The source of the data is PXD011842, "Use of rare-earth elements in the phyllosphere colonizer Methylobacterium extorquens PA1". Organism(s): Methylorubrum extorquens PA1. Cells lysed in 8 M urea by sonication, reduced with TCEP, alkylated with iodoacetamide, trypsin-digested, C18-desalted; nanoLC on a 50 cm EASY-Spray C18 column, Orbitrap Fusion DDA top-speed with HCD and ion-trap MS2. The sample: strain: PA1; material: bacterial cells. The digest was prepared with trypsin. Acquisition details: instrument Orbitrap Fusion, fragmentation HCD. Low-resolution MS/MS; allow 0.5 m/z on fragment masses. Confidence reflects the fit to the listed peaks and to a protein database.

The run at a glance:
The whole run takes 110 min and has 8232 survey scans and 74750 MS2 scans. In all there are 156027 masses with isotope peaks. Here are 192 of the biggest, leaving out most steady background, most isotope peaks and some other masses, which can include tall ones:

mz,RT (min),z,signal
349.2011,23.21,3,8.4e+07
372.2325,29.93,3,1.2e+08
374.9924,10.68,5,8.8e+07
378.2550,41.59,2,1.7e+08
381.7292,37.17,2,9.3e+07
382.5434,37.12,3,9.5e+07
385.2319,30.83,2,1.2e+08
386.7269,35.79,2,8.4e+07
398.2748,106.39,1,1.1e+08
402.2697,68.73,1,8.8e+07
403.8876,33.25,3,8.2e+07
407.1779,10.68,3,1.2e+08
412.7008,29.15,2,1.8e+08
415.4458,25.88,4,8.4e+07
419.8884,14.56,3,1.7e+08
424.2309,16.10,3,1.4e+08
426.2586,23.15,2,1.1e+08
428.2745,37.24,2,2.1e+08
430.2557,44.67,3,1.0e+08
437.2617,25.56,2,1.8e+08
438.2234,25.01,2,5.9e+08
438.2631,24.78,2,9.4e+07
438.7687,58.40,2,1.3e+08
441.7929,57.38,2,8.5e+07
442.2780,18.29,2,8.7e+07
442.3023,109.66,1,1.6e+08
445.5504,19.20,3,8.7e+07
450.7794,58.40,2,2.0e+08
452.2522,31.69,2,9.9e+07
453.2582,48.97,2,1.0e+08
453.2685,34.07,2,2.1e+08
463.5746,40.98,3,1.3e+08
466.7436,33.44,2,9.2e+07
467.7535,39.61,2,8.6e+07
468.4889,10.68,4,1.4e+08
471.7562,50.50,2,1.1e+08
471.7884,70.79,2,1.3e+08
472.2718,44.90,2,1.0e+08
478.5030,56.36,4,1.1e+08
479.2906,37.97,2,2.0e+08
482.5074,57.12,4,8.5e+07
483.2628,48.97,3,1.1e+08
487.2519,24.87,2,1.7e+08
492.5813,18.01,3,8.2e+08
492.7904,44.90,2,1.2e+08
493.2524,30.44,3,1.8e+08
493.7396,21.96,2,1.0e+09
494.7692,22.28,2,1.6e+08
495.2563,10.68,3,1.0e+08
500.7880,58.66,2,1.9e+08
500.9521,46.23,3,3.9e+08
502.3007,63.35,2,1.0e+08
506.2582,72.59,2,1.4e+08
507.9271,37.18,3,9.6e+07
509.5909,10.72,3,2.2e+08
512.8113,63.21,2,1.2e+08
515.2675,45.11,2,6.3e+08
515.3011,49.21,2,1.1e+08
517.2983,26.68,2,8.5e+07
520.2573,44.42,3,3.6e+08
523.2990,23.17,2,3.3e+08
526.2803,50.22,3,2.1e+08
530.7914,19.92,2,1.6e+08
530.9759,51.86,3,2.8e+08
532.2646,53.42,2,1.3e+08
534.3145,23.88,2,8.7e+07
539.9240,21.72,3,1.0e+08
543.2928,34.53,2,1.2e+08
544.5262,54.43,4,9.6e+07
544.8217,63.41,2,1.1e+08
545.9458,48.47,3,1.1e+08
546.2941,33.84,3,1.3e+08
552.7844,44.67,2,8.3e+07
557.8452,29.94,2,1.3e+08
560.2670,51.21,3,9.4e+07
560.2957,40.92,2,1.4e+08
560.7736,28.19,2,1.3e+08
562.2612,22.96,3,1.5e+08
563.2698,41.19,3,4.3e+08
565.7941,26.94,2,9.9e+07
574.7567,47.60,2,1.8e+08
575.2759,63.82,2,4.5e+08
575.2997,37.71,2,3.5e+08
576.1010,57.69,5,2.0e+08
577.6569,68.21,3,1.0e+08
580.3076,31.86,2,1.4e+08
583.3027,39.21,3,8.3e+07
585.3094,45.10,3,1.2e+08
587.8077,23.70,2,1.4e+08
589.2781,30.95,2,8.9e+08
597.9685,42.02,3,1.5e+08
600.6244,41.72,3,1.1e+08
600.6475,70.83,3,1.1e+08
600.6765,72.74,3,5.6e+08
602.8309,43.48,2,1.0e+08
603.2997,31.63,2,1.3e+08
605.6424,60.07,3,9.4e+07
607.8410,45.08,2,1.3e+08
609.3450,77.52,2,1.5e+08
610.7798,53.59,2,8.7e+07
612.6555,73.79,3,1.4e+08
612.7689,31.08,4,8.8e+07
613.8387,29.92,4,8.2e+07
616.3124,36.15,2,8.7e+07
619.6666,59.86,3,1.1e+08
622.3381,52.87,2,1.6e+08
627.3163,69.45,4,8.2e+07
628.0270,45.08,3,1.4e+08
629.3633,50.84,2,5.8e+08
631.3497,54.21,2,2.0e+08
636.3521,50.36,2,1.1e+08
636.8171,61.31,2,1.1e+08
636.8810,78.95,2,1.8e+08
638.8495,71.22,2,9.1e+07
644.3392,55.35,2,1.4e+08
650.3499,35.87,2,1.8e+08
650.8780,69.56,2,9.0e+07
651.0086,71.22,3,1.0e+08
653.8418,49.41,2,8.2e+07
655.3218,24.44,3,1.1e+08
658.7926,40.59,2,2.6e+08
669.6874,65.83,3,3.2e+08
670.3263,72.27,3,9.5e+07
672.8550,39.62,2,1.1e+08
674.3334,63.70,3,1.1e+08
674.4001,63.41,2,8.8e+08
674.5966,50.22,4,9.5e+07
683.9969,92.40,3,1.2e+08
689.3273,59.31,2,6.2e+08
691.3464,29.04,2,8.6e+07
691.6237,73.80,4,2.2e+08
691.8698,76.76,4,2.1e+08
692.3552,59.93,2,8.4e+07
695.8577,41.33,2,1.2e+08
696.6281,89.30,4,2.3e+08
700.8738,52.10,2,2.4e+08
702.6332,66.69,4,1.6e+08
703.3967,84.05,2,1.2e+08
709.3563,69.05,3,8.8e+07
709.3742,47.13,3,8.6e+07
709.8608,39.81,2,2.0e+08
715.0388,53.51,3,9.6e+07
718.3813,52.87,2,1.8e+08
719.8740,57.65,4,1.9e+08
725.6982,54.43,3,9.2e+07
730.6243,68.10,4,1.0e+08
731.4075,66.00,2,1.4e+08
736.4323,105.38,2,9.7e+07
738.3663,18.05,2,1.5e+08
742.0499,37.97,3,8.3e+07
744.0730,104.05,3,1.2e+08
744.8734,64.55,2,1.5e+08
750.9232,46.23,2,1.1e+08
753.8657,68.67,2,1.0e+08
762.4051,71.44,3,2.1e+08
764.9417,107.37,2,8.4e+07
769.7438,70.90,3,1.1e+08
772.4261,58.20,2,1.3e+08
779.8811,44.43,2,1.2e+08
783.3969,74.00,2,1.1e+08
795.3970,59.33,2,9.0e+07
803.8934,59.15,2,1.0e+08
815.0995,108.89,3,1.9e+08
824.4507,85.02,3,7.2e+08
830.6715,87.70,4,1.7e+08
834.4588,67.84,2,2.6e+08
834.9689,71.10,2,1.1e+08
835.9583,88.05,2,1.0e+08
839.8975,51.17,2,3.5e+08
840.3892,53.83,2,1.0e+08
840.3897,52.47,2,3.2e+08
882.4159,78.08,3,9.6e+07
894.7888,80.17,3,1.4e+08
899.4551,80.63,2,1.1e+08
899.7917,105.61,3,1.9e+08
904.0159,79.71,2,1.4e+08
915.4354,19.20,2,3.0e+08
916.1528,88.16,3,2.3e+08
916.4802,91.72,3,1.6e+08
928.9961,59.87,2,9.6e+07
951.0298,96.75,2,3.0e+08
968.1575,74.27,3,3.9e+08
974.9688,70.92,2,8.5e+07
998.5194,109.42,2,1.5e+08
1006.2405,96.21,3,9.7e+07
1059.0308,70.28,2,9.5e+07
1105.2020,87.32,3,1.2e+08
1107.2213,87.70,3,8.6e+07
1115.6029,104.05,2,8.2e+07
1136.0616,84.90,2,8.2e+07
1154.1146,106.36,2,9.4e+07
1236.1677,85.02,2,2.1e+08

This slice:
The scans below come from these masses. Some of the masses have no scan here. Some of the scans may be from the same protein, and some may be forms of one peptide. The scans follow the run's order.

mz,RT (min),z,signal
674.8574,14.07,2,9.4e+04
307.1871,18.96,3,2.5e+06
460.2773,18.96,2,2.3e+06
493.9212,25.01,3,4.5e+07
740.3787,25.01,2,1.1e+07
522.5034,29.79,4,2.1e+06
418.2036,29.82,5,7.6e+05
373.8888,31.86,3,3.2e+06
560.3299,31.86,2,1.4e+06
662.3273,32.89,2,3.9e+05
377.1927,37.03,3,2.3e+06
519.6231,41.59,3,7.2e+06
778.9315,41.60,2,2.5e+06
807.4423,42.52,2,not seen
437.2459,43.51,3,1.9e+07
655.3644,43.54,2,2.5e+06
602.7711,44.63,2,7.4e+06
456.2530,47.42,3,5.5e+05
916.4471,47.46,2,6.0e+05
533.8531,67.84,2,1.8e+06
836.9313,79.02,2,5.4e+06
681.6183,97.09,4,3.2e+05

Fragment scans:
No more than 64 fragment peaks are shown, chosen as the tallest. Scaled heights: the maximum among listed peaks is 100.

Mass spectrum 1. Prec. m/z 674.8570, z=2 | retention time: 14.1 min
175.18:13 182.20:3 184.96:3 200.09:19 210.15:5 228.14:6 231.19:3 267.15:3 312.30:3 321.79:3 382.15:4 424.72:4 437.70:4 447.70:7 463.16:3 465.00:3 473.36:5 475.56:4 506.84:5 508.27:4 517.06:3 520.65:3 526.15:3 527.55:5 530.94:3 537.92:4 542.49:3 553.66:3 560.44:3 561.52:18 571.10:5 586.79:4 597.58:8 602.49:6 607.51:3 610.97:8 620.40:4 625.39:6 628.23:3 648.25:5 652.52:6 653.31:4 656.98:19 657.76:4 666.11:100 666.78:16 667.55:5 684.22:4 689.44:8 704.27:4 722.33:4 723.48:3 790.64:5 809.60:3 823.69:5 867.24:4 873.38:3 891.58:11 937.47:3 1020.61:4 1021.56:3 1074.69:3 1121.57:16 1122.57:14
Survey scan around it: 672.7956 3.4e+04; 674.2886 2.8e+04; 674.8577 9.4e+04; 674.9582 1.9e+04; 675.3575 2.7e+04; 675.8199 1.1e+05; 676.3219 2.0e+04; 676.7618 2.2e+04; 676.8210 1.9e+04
Top hit: QVTETTSEGLKR
Est. probability: 0.99
Close rivals: none
Source protein: Trigger factor (tig, A9W5F4, Methylorubrum extorquens)
Assigned peaks:
175.18 y1
200.09 a2
210.15 b2-H2O
228.14 b2
312.30 b3-NH3
473.36 y4
561.52 y10++
602.49 y5
666.11 precursor-H2O++
666.78 precursor-NH3++
689.44 y6
891.58 y8
1020.61 y9
1121.57 y10
1122.57 y10 isotope

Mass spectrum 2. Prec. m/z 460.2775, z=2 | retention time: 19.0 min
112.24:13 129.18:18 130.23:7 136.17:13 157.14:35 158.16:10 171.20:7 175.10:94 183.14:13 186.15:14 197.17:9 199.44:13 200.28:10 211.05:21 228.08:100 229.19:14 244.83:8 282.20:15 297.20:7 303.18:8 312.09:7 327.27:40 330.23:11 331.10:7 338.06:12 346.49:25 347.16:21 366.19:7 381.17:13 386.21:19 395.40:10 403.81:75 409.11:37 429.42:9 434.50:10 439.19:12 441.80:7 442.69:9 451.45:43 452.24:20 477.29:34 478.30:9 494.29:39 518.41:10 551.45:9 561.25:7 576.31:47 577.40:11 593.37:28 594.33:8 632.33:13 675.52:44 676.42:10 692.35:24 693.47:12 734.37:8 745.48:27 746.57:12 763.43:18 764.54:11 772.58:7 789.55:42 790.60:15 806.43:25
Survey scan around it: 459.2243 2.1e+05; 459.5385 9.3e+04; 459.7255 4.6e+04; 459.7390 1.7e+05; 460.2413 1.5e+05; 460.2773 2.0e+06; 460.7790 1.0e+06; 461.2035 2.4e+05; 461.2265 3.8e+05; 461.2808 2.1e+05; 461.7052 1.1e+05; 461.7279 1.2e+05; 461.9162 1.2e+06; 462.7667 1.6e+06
Top hit: INVVYRR
Est. probability: 0.99
Close rivals: none
Source protein: Ribosome hibernation promoting factor (raiA, A0A1S1P060, Methylorubrum extorquens)
Assigned peaks:
136.17 imm. Y
157.14 y1-H2O
175.10 y1
211.05 b2-NH3
228.08 b2
297.20 y4++
327.27 b3
403.81 y6++
451.45 precursor-H2O++
477.29 y3-NH3
478.30 y3-NH3 isotope
494.29 y3
561.25 a5
593.37 y4
594.33 y4 isotope
692.35 y5
693.47 y5 isotope
745.48 b6
746.57 b6 isotope
806.43 y6

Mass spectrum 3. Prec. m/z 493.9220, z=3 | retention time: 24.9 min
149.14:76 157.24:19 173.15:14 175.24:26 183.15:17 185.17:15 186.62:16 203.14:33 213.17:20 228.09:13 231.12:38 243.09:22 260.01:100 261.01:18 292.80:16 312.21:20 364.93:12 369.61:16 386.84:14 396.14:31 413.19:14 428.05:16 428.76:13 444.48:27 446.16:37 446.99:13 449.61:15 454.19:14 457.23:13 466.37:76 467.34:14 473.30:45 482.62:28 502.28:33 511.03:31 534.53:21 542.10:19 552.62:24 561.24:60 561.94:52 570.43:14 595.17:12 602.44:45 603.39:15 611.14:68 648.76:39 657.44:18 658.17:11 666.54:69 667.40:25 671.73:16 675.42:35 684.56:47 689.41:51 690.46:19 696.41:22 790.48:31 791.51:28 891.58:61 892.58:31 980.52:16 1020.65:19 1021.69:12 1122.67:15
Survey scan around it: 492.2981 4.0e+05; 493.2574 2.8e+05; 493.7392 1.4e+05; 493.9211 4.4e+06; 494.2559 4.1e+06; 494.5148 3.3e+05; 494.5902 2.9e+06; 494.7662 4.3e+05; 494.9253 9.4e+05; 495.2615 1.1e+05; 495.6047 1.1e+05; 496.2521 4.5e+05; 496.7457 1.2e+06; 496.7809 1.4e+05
Against scan 1, the neutral mass is about 131.04 Da heavier. Recurring here: scan 1's y1, y4, y5, y6, y8, y9 and y10++.
Top hit: MQVTETTSEGLKR
Est. probability: 0.99
Close rivals: none
Source protein: Trigger factor (tig, A9W5F4, Methylorubrum extorquens)
Assigned peaks:
157.24 y1-H2O
175.24 y1
243.09 b2-NH3
260.01 b2
396.14 b7++ or y7++
446.16 y8++
473.30 y4
511.03 y9++
561.24 y10++
602.44 y5
603.39 y5 isotope
611.14 y11++
689.41 y6
690.46 y6 isotope
790.48 y7
891.58 y8
892.58 y8 isotope
1020.65 y9
1021.69 y9 isotope

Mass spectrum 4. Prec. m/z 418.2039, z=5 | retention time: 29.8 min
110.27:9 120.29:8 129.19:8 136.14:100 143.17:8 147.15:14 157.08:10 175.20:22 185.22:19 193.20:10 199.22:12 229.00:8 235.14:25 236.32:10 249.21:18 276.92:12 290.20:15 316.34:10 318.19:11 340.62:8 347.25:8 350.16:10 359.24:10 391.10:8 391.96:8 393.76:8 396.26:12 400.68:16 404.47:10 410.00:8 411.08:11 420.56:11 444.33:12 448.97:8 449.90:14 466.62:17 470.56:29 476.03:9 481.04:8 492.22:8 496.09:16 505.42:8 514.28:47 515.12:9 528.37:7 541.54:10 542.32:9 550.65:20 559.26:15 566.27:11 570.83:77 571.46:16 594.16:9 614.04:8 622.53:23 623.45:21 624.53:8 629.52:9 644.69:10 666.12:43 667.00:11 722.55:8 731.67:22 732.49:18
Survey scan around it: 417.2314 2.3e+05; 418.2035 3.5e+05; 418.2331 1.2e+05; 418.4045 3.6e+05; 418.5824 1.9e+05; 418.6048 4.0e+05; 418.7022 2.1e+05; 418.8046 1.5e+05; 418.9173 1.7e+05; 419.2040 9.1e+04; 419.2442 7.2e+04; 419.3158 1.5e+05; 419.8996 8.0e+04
Top hit: YLDPHMSGSC[Carbamidomethyl]TGHVTLRR
Est. probability: 0.99
Close rivals: none
Source protein: Ribosome hibernation promoting factor (raiA, A0A1S1P060, Methylorubrum extorquens)
Assigned peaks:
110.27 imm. H
136.14 imm. Y
175.20 y1
249.21 a2
444.33 y3
528.37 y4-NH3
550.65 y9++
594.16 y10++
622.53 y11++
666.12 y12++
731.67 y13++

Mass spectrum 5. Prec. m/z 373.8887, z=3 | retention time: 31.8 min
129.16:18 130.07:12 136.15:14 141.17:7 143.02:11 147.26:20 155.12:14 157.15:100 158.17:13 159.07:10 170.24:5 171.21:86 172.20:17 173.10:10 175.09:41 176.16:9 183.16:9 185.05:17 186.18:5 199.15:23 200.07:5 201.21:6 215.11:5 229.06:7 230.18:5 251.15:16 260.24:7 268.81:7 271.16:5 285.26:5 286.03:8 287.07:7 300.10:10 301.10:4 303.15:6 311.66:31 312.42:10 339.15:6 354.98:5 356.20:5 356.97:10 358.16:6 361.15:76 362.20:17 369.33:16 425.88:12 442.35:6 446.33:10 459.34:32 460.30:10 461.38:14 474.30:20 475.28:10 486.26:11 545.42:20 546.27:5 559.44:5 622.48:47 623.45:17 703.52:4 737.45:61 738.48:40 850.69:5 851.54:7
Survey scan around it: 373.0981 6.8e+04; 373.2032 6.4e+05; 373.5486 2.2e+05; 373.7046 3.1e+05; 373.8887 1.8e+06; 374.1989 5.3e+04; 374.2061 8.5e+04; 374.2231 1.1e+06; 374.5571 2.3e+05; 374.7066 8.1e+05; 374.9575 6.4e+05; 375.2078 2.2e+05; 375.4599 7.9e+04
Top hit: VVAIDYGVKR
Est. probability: 0.99
Close rivals: none
Source protein: Carbamoyl phosphate synthase small chain (carA, B7KY50, Methylorubrum extorquens)
Assigned peaks:
136.15 imm. Y
157.15 y1-H2O
171.21 a2
175.09 y1
199.15 b2
285.26 y2-H2O
311.66 y5++
369.33 y6++
425.88 y7++
442.35 y4-NH3
459.34 y4
460.30 y4 isotope
461.38 y8++
622.48 y5
623.45 y5 isotope
737.45 y6

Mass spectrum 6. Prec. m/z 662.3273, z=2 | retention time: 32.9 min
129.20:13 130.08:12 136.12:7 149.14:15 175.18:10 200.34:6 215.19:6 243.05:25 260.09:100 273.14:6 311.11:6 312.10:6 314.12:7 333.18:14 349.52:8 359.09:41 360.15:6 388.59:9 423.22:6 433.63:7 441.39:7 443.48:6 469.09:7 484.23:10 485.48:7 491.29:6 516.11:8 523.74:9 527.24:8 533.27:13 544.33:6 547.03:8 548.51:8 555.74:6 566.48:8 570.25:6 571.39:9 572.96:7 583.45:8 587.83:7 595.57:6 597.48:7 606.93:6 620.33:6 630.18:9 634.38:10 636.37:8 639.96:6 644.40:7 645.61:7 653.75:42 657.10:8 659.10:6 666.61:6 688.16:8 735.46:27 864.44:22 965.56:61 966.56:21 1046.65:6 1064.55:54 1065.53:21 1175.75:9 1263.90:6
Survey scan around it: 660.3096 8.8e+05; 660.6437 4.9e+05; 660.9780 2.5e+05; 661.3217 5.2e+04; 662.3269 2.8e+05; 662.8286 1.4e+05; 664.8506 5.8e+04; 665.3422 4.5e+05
Compared with scan 3, this peptide measures about 156.10 Da lighter. Recurring here: scan 3's b2. Moved by the same mass: scan 3's y6 to 533.27 (y5 here), y7 to 634.38 (y6 here), y8 to 735.46 (y7 here), y9 to 864.44 (y8 here).
Top hit: MQVTETTSEGLK
Est. probability: 0.99
Close rivals: none
Source protein: Trigger factor (tig, A9W5F4, Methylorubrum extorquens)
Assigned peaks:
129.20 y1-H2O
243.05 b2-NH3
260.09 b2
359.09 b3
360.15 b3 isotope
523.74 y10-H2O++
533.27 y5
571.39 b5-H2O
634.38 y6
653.75 precursor-H2O++
735.46 y7
864.44 y8
965.56 y9
966.56 y9 isotope
1064.55 y10
1065.53 y10 isotope

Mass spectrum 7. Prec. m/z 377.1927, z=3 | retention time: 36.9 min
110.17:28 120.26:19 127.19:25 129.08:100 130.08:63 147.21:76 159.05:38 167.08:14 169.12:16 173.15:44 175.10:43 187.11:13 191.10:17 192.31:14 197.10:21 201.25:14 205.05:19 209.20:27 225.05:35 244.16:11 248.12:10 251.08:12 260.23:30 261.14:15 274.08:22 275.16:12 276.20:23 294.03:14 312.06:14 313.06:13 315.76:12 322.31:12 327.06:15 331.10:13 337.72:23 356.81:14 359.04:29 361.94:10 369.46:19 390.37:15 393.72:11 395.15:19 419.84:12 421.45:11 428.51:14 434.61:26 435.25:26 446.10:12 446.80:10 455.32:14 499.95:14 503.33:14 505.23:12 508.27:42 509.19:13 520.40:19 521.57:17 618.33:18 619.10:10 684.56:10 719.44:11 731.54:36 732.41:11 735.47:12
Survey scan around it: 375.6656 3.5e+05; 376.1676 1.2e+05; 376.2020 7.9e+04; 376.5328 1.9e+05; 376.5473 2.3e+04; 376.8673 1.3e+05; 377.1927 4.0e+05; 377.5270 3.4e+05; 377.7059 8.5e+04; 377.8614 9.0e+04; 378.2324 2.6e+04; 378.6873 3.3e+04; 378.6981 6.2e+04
Top hit: SSSHLDGWLK
Est. probability: 0.99
Close rivals: none
Source protein: Carbamoyl phosphate synthase small chain (carA, B7KY50, Methylorubrum extorquens)
Assigned peaks:
110.17 imm. H
129.08 y1-H2O
147.21 y1
159.05 imm. W
175.10 b2
244.16 b3-H2O
260.23 y2
503.33 y4
618.33 y5
731.54 y6
732.41 y6 isotope

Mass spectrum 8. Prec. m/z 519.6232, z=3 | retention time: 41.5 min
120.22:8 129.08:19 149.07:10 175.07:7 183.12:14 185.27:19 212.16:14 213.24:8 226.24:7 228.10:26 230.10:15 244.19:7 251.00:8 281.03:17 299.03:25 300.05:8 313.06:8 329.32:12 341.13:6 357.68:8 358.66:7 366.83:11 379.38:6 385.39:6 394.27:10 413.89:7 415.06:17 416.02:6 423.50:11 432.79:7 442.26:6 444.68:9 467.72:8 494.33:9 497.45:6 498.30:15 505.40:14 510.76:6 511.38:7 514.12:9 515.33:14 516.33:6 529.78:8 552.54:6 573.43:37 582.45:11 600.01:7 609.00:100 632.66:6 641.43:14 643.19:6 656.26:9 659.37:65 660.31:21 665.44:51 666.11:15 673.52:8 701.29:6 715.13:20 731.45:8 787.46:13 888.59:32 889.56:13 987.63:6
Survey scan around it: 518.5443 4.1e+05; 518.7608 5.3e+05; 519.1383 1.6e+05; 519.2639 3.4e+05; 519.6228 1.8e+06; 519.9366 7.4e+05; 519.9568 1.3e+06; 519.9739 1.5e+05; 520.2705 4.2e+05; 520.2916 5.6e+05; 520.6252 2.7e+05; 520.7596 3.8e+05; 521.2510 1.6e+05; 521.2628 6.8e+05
Top hit: GAVIASAVTKPSNWR
Est. probability: 0.99
Close rivals: none
Source protein: Carbamoyl phosphate synthase small chain (carA, B7KY50, Methylorubrum extorquens)
Assigned peaks:
129.08 b2
175.07 y1
228.10 b3
341.13 b4
394.27 b5-H2O or y6++
444.68 y7++
494.33 y8++
498.30 b11++
529.78 y9++
573.43 y10++
609.00 y11++
641.43 y5-H2O or a8
659.37 y5
660.31 y5 isotope
665.44 y12++
715.13 y13++
787.46 y6
888.59 y7
889.56 y7 isotope
987.63 y8

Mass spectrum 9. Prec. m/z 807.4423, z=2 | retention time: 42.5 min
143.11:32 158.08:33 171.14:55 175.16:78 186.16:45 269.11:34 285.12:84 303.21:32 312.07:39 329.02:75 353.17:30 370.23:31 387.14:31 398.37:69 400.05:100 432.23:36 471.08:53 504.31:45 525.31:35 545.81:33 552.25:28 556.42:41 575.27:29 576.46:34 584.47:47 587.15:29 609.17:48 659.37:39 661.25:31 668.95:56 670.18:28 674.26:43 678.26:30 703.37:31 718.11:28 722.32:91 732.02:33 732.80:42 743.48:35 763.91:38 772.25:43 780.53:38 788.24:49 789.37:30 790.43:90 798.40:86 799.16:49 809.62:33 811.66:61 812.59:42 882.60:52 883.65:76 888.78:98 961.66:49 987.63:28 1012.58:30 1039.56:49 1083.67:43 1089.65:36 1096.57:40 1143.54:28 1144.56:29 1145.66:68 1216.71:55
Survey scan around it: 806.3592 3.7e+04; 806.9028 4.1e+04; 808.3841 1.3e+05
Relative to scan 8, the neutral mass is about 57.02 Da heavier. Shared peaks include scan 8's y1, y5, y8 and y11++. Moved by the same mass: that scan's b2 to 186.16, b3 to 285.12, b4 to 398.37.
Top hit: [Carbamidomethyl]-GAVIASAVTKPSNWR
Est. probability: 0.70
Close rivals: none
Source protein: Carbamoyl phosphate synthase small chain (carA, B7KY50, Methylorubrum extorquens), if the peptide is right
Assigned peaks:
158.08 a2
175.16 y1
186.16 b2
285.12 b3
398.37 b4
556.42 b6
609.17 y11++
659.37 y5
798.40 precursor-H2O++
987.63 y8
1145.66 y10
1216.71 y11

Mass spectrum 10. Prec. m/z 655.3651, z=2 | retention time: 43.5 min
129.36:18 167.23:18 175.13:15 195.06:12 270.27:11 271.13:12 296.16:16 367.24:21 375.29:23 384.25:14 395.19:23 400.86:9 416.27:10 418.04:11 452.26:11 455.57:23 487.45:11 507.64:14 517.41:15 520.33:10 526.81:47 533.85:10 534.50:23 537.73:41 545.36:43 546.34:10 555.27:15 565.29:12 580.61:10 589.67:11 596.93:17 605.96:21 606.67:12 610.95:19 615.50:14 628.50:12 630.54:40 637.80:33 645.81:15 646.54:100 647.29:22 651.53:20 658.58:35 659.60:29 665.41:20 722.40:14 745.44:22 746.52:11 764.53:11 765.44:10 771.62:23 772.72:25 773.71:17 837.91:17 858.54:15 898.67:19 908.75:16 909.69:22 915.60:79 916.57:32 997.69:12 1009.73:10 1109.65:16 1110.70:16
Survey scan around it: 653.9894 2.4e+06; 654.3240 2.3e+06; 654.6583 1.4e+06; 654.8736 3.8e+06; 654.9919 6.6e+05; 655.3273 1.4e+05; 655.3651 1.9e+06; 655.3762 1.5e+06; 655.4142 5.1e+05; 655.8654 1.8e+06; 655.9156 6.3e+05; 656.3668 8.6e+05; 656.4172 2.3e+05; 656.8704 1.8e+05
Top hit: VTGHGLDLGTALR
Est. probability: 0.99
Close rivals: none
Source protein: Ribosome hibernation promoting factor (raiA, A0A1S1P060, Methylorubrum extorquens)
Assigned peaks:
175.13 y1
270.27 y2-H2O
271.13 y2-NH3
367.24 a4
395.19 b4
452.26 b5
517.41 y5
526.81 y10++
565.29 b6
605.96 y12++
630.54 y6
646.54 precursor-H2O++
745.44 y7
746.52 y7 isotope
858.54 y8
915.60 y9
916.57 y9 isotope
1109.65 y11

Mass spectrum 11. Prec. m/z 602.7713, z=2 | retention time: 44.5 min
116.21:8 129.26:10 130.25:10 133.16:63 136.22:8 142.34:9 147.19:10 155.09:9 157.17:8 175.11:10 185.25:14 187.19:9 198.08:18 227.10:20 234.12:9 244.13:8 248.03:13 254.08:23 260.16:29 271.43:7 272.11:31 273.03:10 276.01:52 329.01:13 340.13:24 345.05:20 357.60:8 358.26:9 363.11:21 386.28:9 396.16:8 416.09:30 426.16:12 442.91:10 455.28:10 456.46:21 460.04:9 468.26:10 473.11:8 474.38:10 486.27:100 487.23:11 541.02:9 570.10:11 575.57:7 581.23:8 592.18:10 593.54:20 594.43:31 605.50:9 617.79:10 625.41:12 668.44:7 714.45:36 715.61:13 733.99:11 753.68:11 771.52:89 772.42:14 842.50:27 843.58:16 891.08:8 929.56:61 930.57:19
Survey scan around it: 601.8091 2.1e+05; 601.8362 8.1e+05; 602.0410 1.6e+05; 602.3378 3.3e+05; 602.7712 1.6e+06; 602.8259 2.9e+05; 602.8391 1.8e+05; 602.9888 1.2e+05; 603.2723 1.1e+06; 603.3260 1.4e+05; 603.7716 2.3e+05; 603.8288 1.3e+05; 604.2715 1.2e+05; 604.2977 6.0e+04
Top hit: DC[Carbamidomethyl]SAGPMPEIK
Est. probability: 0.99
Close rivals: none
Source protein: 4-aminobutyrate aminotransferase (BK022_07610, A0A1S1P7B8, Methylorubrum extorquens)
Assigned peaks:
147.19 y1
248.03 a2
260.16 y2
276.01 b2
345.05 b3-H2O
357.60 y6++
363.11 b3
386.28 y7++
416.09 b4-H2O
473.11 b5-H2O
486.27 y4
487.23 y4 isotope
714.45 y6
715.61 y6 isotope
771.52 y7
772.42 y7 isotope
842.50 y8
843.58 y8 isotope
929.56 y9
930.57 y9 isotope

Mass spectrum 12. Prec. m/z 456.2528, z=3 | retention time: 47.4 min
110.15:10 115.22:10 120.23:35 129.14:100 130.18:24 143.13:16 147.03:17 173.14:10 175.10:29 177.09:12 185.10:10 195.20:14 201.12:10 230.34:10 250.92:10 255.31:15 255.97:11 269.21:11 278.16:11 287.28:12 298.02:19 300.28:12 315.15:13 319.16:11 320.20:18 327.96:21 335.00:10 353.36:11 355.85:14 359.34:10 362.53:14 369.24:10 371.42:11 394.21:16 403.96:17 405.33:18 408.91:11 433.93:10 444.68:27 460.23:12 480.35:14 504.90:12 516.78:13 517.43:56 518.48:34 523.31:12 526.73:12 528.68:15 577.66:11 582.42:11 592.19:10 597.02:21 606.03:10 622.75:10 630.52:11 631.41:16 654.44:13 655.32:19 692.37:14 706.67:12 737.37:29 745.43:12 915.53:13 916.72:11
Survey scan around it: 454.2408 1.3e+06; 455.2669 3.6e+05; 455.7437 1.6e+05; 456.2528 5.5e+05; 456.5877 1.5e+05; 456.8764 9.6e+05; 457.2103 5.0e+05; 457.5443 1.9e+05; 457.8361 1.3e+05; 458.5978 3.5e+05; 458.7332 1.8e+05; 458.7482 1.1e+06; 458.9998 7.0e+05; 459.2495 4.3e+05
Relative to scan 10, this peptide measures about 57.02 Da heavier. Recurring here: that scan's y1, y5, y6, y7, y9, y10++ and y12++.
Top hit: [Carbamidomethyl]-VTGHGLDLGTALR
Est. probability: 0.65
Close rivals: none
Source protein: Ribosome hibernation promoting factor (raiA, A0A1S1P060, Methylorubrum extorquens), if the peptide is right
Assigned peaks:
110.15 imm. H
129.14 a1
175.10 y1
255.31 b5++
315.15 b3
359.34 y3
369.24 b7++
460.23 y4
504.90 b10++
517.43 y5
526.73 y10++
597.02 b12++ or y12-H2O++
606.03 y12++
630.52 y6
737.37 b7
745.43 y7
915.53 y9

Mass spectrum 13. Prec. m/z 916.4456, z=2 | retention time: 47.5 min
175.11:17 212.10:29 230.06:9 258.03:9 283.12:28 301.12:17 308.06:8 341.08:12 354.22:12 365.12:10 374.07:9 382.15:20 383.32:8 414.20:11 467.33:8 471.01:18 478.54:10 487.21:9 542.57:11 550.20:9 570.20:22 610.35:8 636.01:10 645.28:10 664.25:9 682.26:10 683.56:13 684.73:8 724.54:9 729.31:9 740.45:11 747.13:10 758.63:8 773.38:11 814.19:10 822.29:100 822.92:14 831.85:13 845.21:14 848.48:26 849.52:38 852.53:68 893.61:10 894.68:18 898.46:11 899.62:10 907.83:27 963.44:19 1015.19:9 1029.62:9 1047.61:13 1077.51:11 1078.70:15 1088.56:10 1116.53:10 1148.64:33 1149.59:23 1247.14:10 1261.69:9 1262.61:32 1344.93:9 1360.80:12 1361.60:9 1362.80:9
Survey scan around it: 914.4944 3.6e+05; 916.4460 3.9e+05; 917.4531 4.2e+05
Top hit: GMPNAVIANDPEGKFDR at M+1
Est. probability: 0.99
Close rivals: none
Source protein: Carbamoyl phosphate synthase small chain (carA, B7KY50, Methylorubrum extorquens)
Assigned peaks:
175.11 y1
258.03 a3
382.15 b4-H2O
471.01 b5
570.20 b6
683.56 b7
773.38 y14++
822.29 y15++
848.48 y7
963.44 y8
1077.51 y9
1148.64 y10
1149.59 y10 isotope
1261.69 y11
1360.80 y12
1361.60 y12 isotope

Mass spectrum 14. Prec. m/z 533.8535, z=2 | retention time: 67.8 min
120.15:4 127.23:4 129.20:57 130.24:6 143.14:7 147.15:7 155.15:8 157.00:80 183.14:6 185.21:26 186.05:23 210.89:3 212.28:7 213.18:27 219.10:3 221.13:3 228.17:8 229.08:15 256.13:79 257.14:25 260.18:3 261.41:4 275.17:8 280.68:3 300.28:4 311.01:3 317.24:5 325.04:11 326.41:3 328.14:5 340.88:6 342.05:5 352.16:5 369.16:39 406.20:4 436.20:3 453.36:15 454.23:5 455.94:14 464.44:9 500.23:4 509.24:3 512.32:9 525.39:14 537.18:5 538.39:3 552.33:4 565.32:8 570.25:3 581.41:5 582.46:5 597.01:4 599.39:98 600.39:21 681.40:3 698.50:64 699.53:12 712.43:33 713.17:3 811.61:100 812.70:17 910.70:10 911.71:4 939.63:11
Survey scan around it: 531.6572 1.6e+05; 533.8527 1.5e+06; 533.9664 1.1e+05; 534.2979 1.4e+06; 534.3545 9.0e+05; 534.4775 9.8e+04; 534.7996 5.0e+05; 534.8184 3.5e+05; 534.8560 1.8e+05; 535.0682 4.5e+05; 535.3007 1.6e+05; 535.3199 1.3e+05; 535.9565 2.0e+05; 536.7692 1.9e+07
Top hit: [Carbamyl]-LVIVPNLKK
Est. probability: 0.85
Close rivals: none
Source protein: 4-aminobutyrate aminotransferase (BK022_07610, A0A1S1P7B8, Methylorubrum extorquens)
Assigned peaks:
129.20 a1
147.15 y1
157.00 b1
228.17 a2
256.13 b2
275.17 y2
300.28 y5++
369.16 b3
455.94 y8++
565.32 b5
581.41 y5-H2O
582.46 y5-NH3
599.39 y5
600.39 y5 isotope
681.40 y6-NH3
698.50 y6
699.53 y6 isotope
811.61 y7
812.70 y7 isotope
910.70 y8
911.71 y8 isotope

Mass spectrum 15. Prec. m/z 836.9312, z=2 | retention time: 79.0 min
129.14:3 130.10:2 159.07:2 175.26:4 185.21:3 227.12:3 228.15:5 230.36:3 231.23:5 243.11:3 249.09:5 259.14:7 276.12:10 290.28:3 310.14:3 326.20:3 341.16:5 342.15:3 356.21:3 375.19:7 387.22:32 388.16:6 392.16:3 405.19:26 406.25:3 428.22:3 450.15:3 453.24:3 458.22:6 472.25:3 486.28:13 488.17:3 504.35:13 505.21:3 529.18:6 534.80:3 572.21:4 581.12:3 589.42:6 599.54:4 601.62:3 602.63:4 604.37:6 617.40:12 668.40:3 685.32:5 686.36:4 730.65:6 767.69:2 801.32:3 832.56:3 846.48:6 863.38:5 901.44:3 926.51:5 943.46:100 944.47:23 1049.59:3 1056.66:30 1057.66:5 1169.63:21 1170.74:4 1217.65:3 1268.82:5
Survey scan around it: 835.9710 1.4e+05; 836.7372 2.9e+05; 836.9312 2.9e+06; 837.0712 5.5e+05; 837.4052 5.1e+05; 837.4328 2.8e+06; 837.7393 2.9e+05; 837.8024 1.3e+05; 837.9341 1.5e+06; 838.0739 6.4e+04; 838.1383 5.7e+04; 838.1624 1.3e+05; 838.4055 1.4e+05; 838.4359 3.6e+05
Top hit: EFQVLLPANELEDR
Est. probability: 0.99
Close rivals: none
Source protein: Trigger factor (tig, A9W5F4, Methylorubrum extorquens)
Assigned peaks:
175.26 y1
249.09 a2
259.14 b2-H2O
290.28 y2
387.22 b3-H2O
405.19 b3
406.25 b3 isotope
486.28 b4-H2O
504.35 b4
505.21 b4 isotope
589.42 a5
617.40 b5
730.65 b6
846.48 y7
926.51 y8-NH3
943.46 y8
944.47 y8 isotope
1056.66 y9
1057.66 y9 isotope
1169.63 y10
1170.74 y10 isotope
1268.82 y11

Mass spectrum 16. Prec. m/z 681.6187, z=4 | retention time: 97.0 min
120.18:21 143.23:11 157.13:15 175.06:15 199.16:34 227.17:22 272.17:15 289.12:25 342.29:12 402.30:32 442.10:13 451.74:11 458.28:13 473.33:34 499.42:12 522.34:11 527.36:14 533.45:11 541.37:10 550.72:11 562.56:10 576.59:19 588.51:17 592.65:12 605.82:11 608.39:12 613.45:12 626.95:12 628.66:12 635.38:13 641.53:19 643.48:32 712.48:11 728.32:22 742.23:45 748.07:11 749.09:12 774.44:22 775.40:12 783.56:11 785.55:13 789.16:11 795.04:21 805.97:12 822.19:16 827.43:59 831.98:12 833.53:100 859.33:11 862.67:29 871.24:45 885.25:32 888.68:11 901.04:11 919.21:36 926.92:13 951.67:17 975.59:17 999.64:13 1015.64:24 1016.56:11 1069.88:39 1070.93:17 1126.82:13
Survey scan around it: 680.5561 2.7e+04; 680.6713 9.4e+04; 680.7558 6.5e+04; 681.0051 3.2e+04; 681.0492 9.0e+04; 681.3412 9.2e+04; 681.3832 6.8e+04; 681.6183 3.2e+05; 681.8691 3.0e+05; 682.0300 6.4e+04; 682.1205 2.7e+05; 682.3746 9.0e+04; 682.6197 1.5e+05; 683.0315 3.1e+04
Top hit: LLDERVPTFGIC[Carbamidomethyl]LGHQLMGLALGGR
Est. probability: 0.99
Close rivals: none
Source protein: Carbamoyl phosphate synthase small chain (carA, B7KY50, Methylorubrum extorquens)
Assigned peaks:
120.18 imm. F
157.13 y1-H2O
175.06 y1
199.16 a2
227.17 b2
272.17 y3-NH3
289.12 y3
342.29 b3
402.30 y4
473.33 y5
643.48 y7
742.23 y14++
749.09 b13-H2O++
774.44 y8
775.40 y8 isotope
827.43 y16++
833.53 y23+++
871.24 y24+++
919.21 b16++
975.59 b17++
999.64 y19++
1015.64 y10
1016.56 y10 isotope
1069.88 b19++

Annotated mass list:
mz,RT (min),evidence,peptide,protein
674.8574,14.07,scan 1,QVTETTSEGLKR,tig
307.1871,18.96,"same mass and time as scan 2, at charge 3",INVVYRR,raiA
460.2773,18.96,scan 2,INVVYRR,raiA
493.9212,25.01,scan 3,MQVTETTSEGLKR,tig
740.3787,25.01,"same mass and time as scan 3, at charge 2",MQVTETTSEGLKR,tig
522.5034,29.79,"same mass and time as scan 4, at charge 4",YLDPHMSGSC[Carbamidomethyl]TGHVTLRR,raiA
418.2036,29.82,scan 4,YLDPHMSGSC[Carbamidomethyl]TGHVTLRR,raiA
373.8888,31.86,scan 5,VVAIDYGVKR,carA
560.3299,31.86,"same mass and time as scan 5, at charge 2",VVAIDYGVKR,carA
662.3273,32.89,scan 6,MQVTETTSEGLK,tig
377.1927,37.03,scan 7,SSSHLDGWLK,carA
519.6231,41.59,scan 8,GAVIASAVTKPSNWR,carA
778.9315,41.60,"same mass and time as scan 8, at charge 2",GAVIASAVTKPSNWR,carA
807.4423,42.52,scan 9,[Carbamidomethyl]-GAVIASAVTKPSNWR (uncertain),"carA, if the peptide is right"
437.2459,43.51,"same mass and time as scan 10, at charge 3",VTGHGLDLGTALR,raiA
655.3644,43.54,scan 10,VTGHGLDLGTALR,raiA
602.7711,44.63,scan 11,DC[Carbamidomethyl]SAGPMPEIK,4-aminobutyrate aminotransferase (A0A1S1P7B8)
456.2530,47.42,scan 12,[Carbamidomethyl]-VTGHGLDLGTALR (uncertain),"raiA, if the peptide is right"
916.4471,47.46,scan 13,GMPNAVIANDPEGKFDR at M+1,carA
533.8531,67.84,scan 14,[Carbamyl]-LVIVPNLKK,4-aminobutyrate aminotransferase (A0A1S1P7B8)
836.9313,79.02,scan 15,EFQVLLPANELEDR,tig
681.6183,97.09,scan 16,LLDERVPTFGIC[Carbamidomethyl]LGHQLMGLALGGR,carA

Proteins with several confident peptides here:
- Scans 1, 3, 6 and 15: 4 peptides of Trigger factor (tig, A9W5F4, Methylorubrum extorquens). These scans cover residues 1-27 of its 478 residues.
- Scans 2, 4 and 10: 3 peptides of Ribosome hibernation promoting factor (raiA, A0A1S1P060, Methylorubrum extorquens). These scans cover residues 6-18, 32-49 and 181-187 of its 202 residues. Scan 12 may belong here too.
- Scans 5, 7, 8, 13 and 16: 5 peptides of Carbamoyl phosphate synthase small chain (carA, B7KY50, Methylorubrum extorquens). These scans cover residues 111-135, 158-174, 226-235 and 291-315 of its 416 residues. Scan 9 may belong here too.
- Scans 11 and 14: 2 peptides of 4-aminobutyrate aminotransferase (BK022_07610, A0A1S1P7B8, Methylorubrum extorquens). These scans cover residues 53-72 of its 157 residues.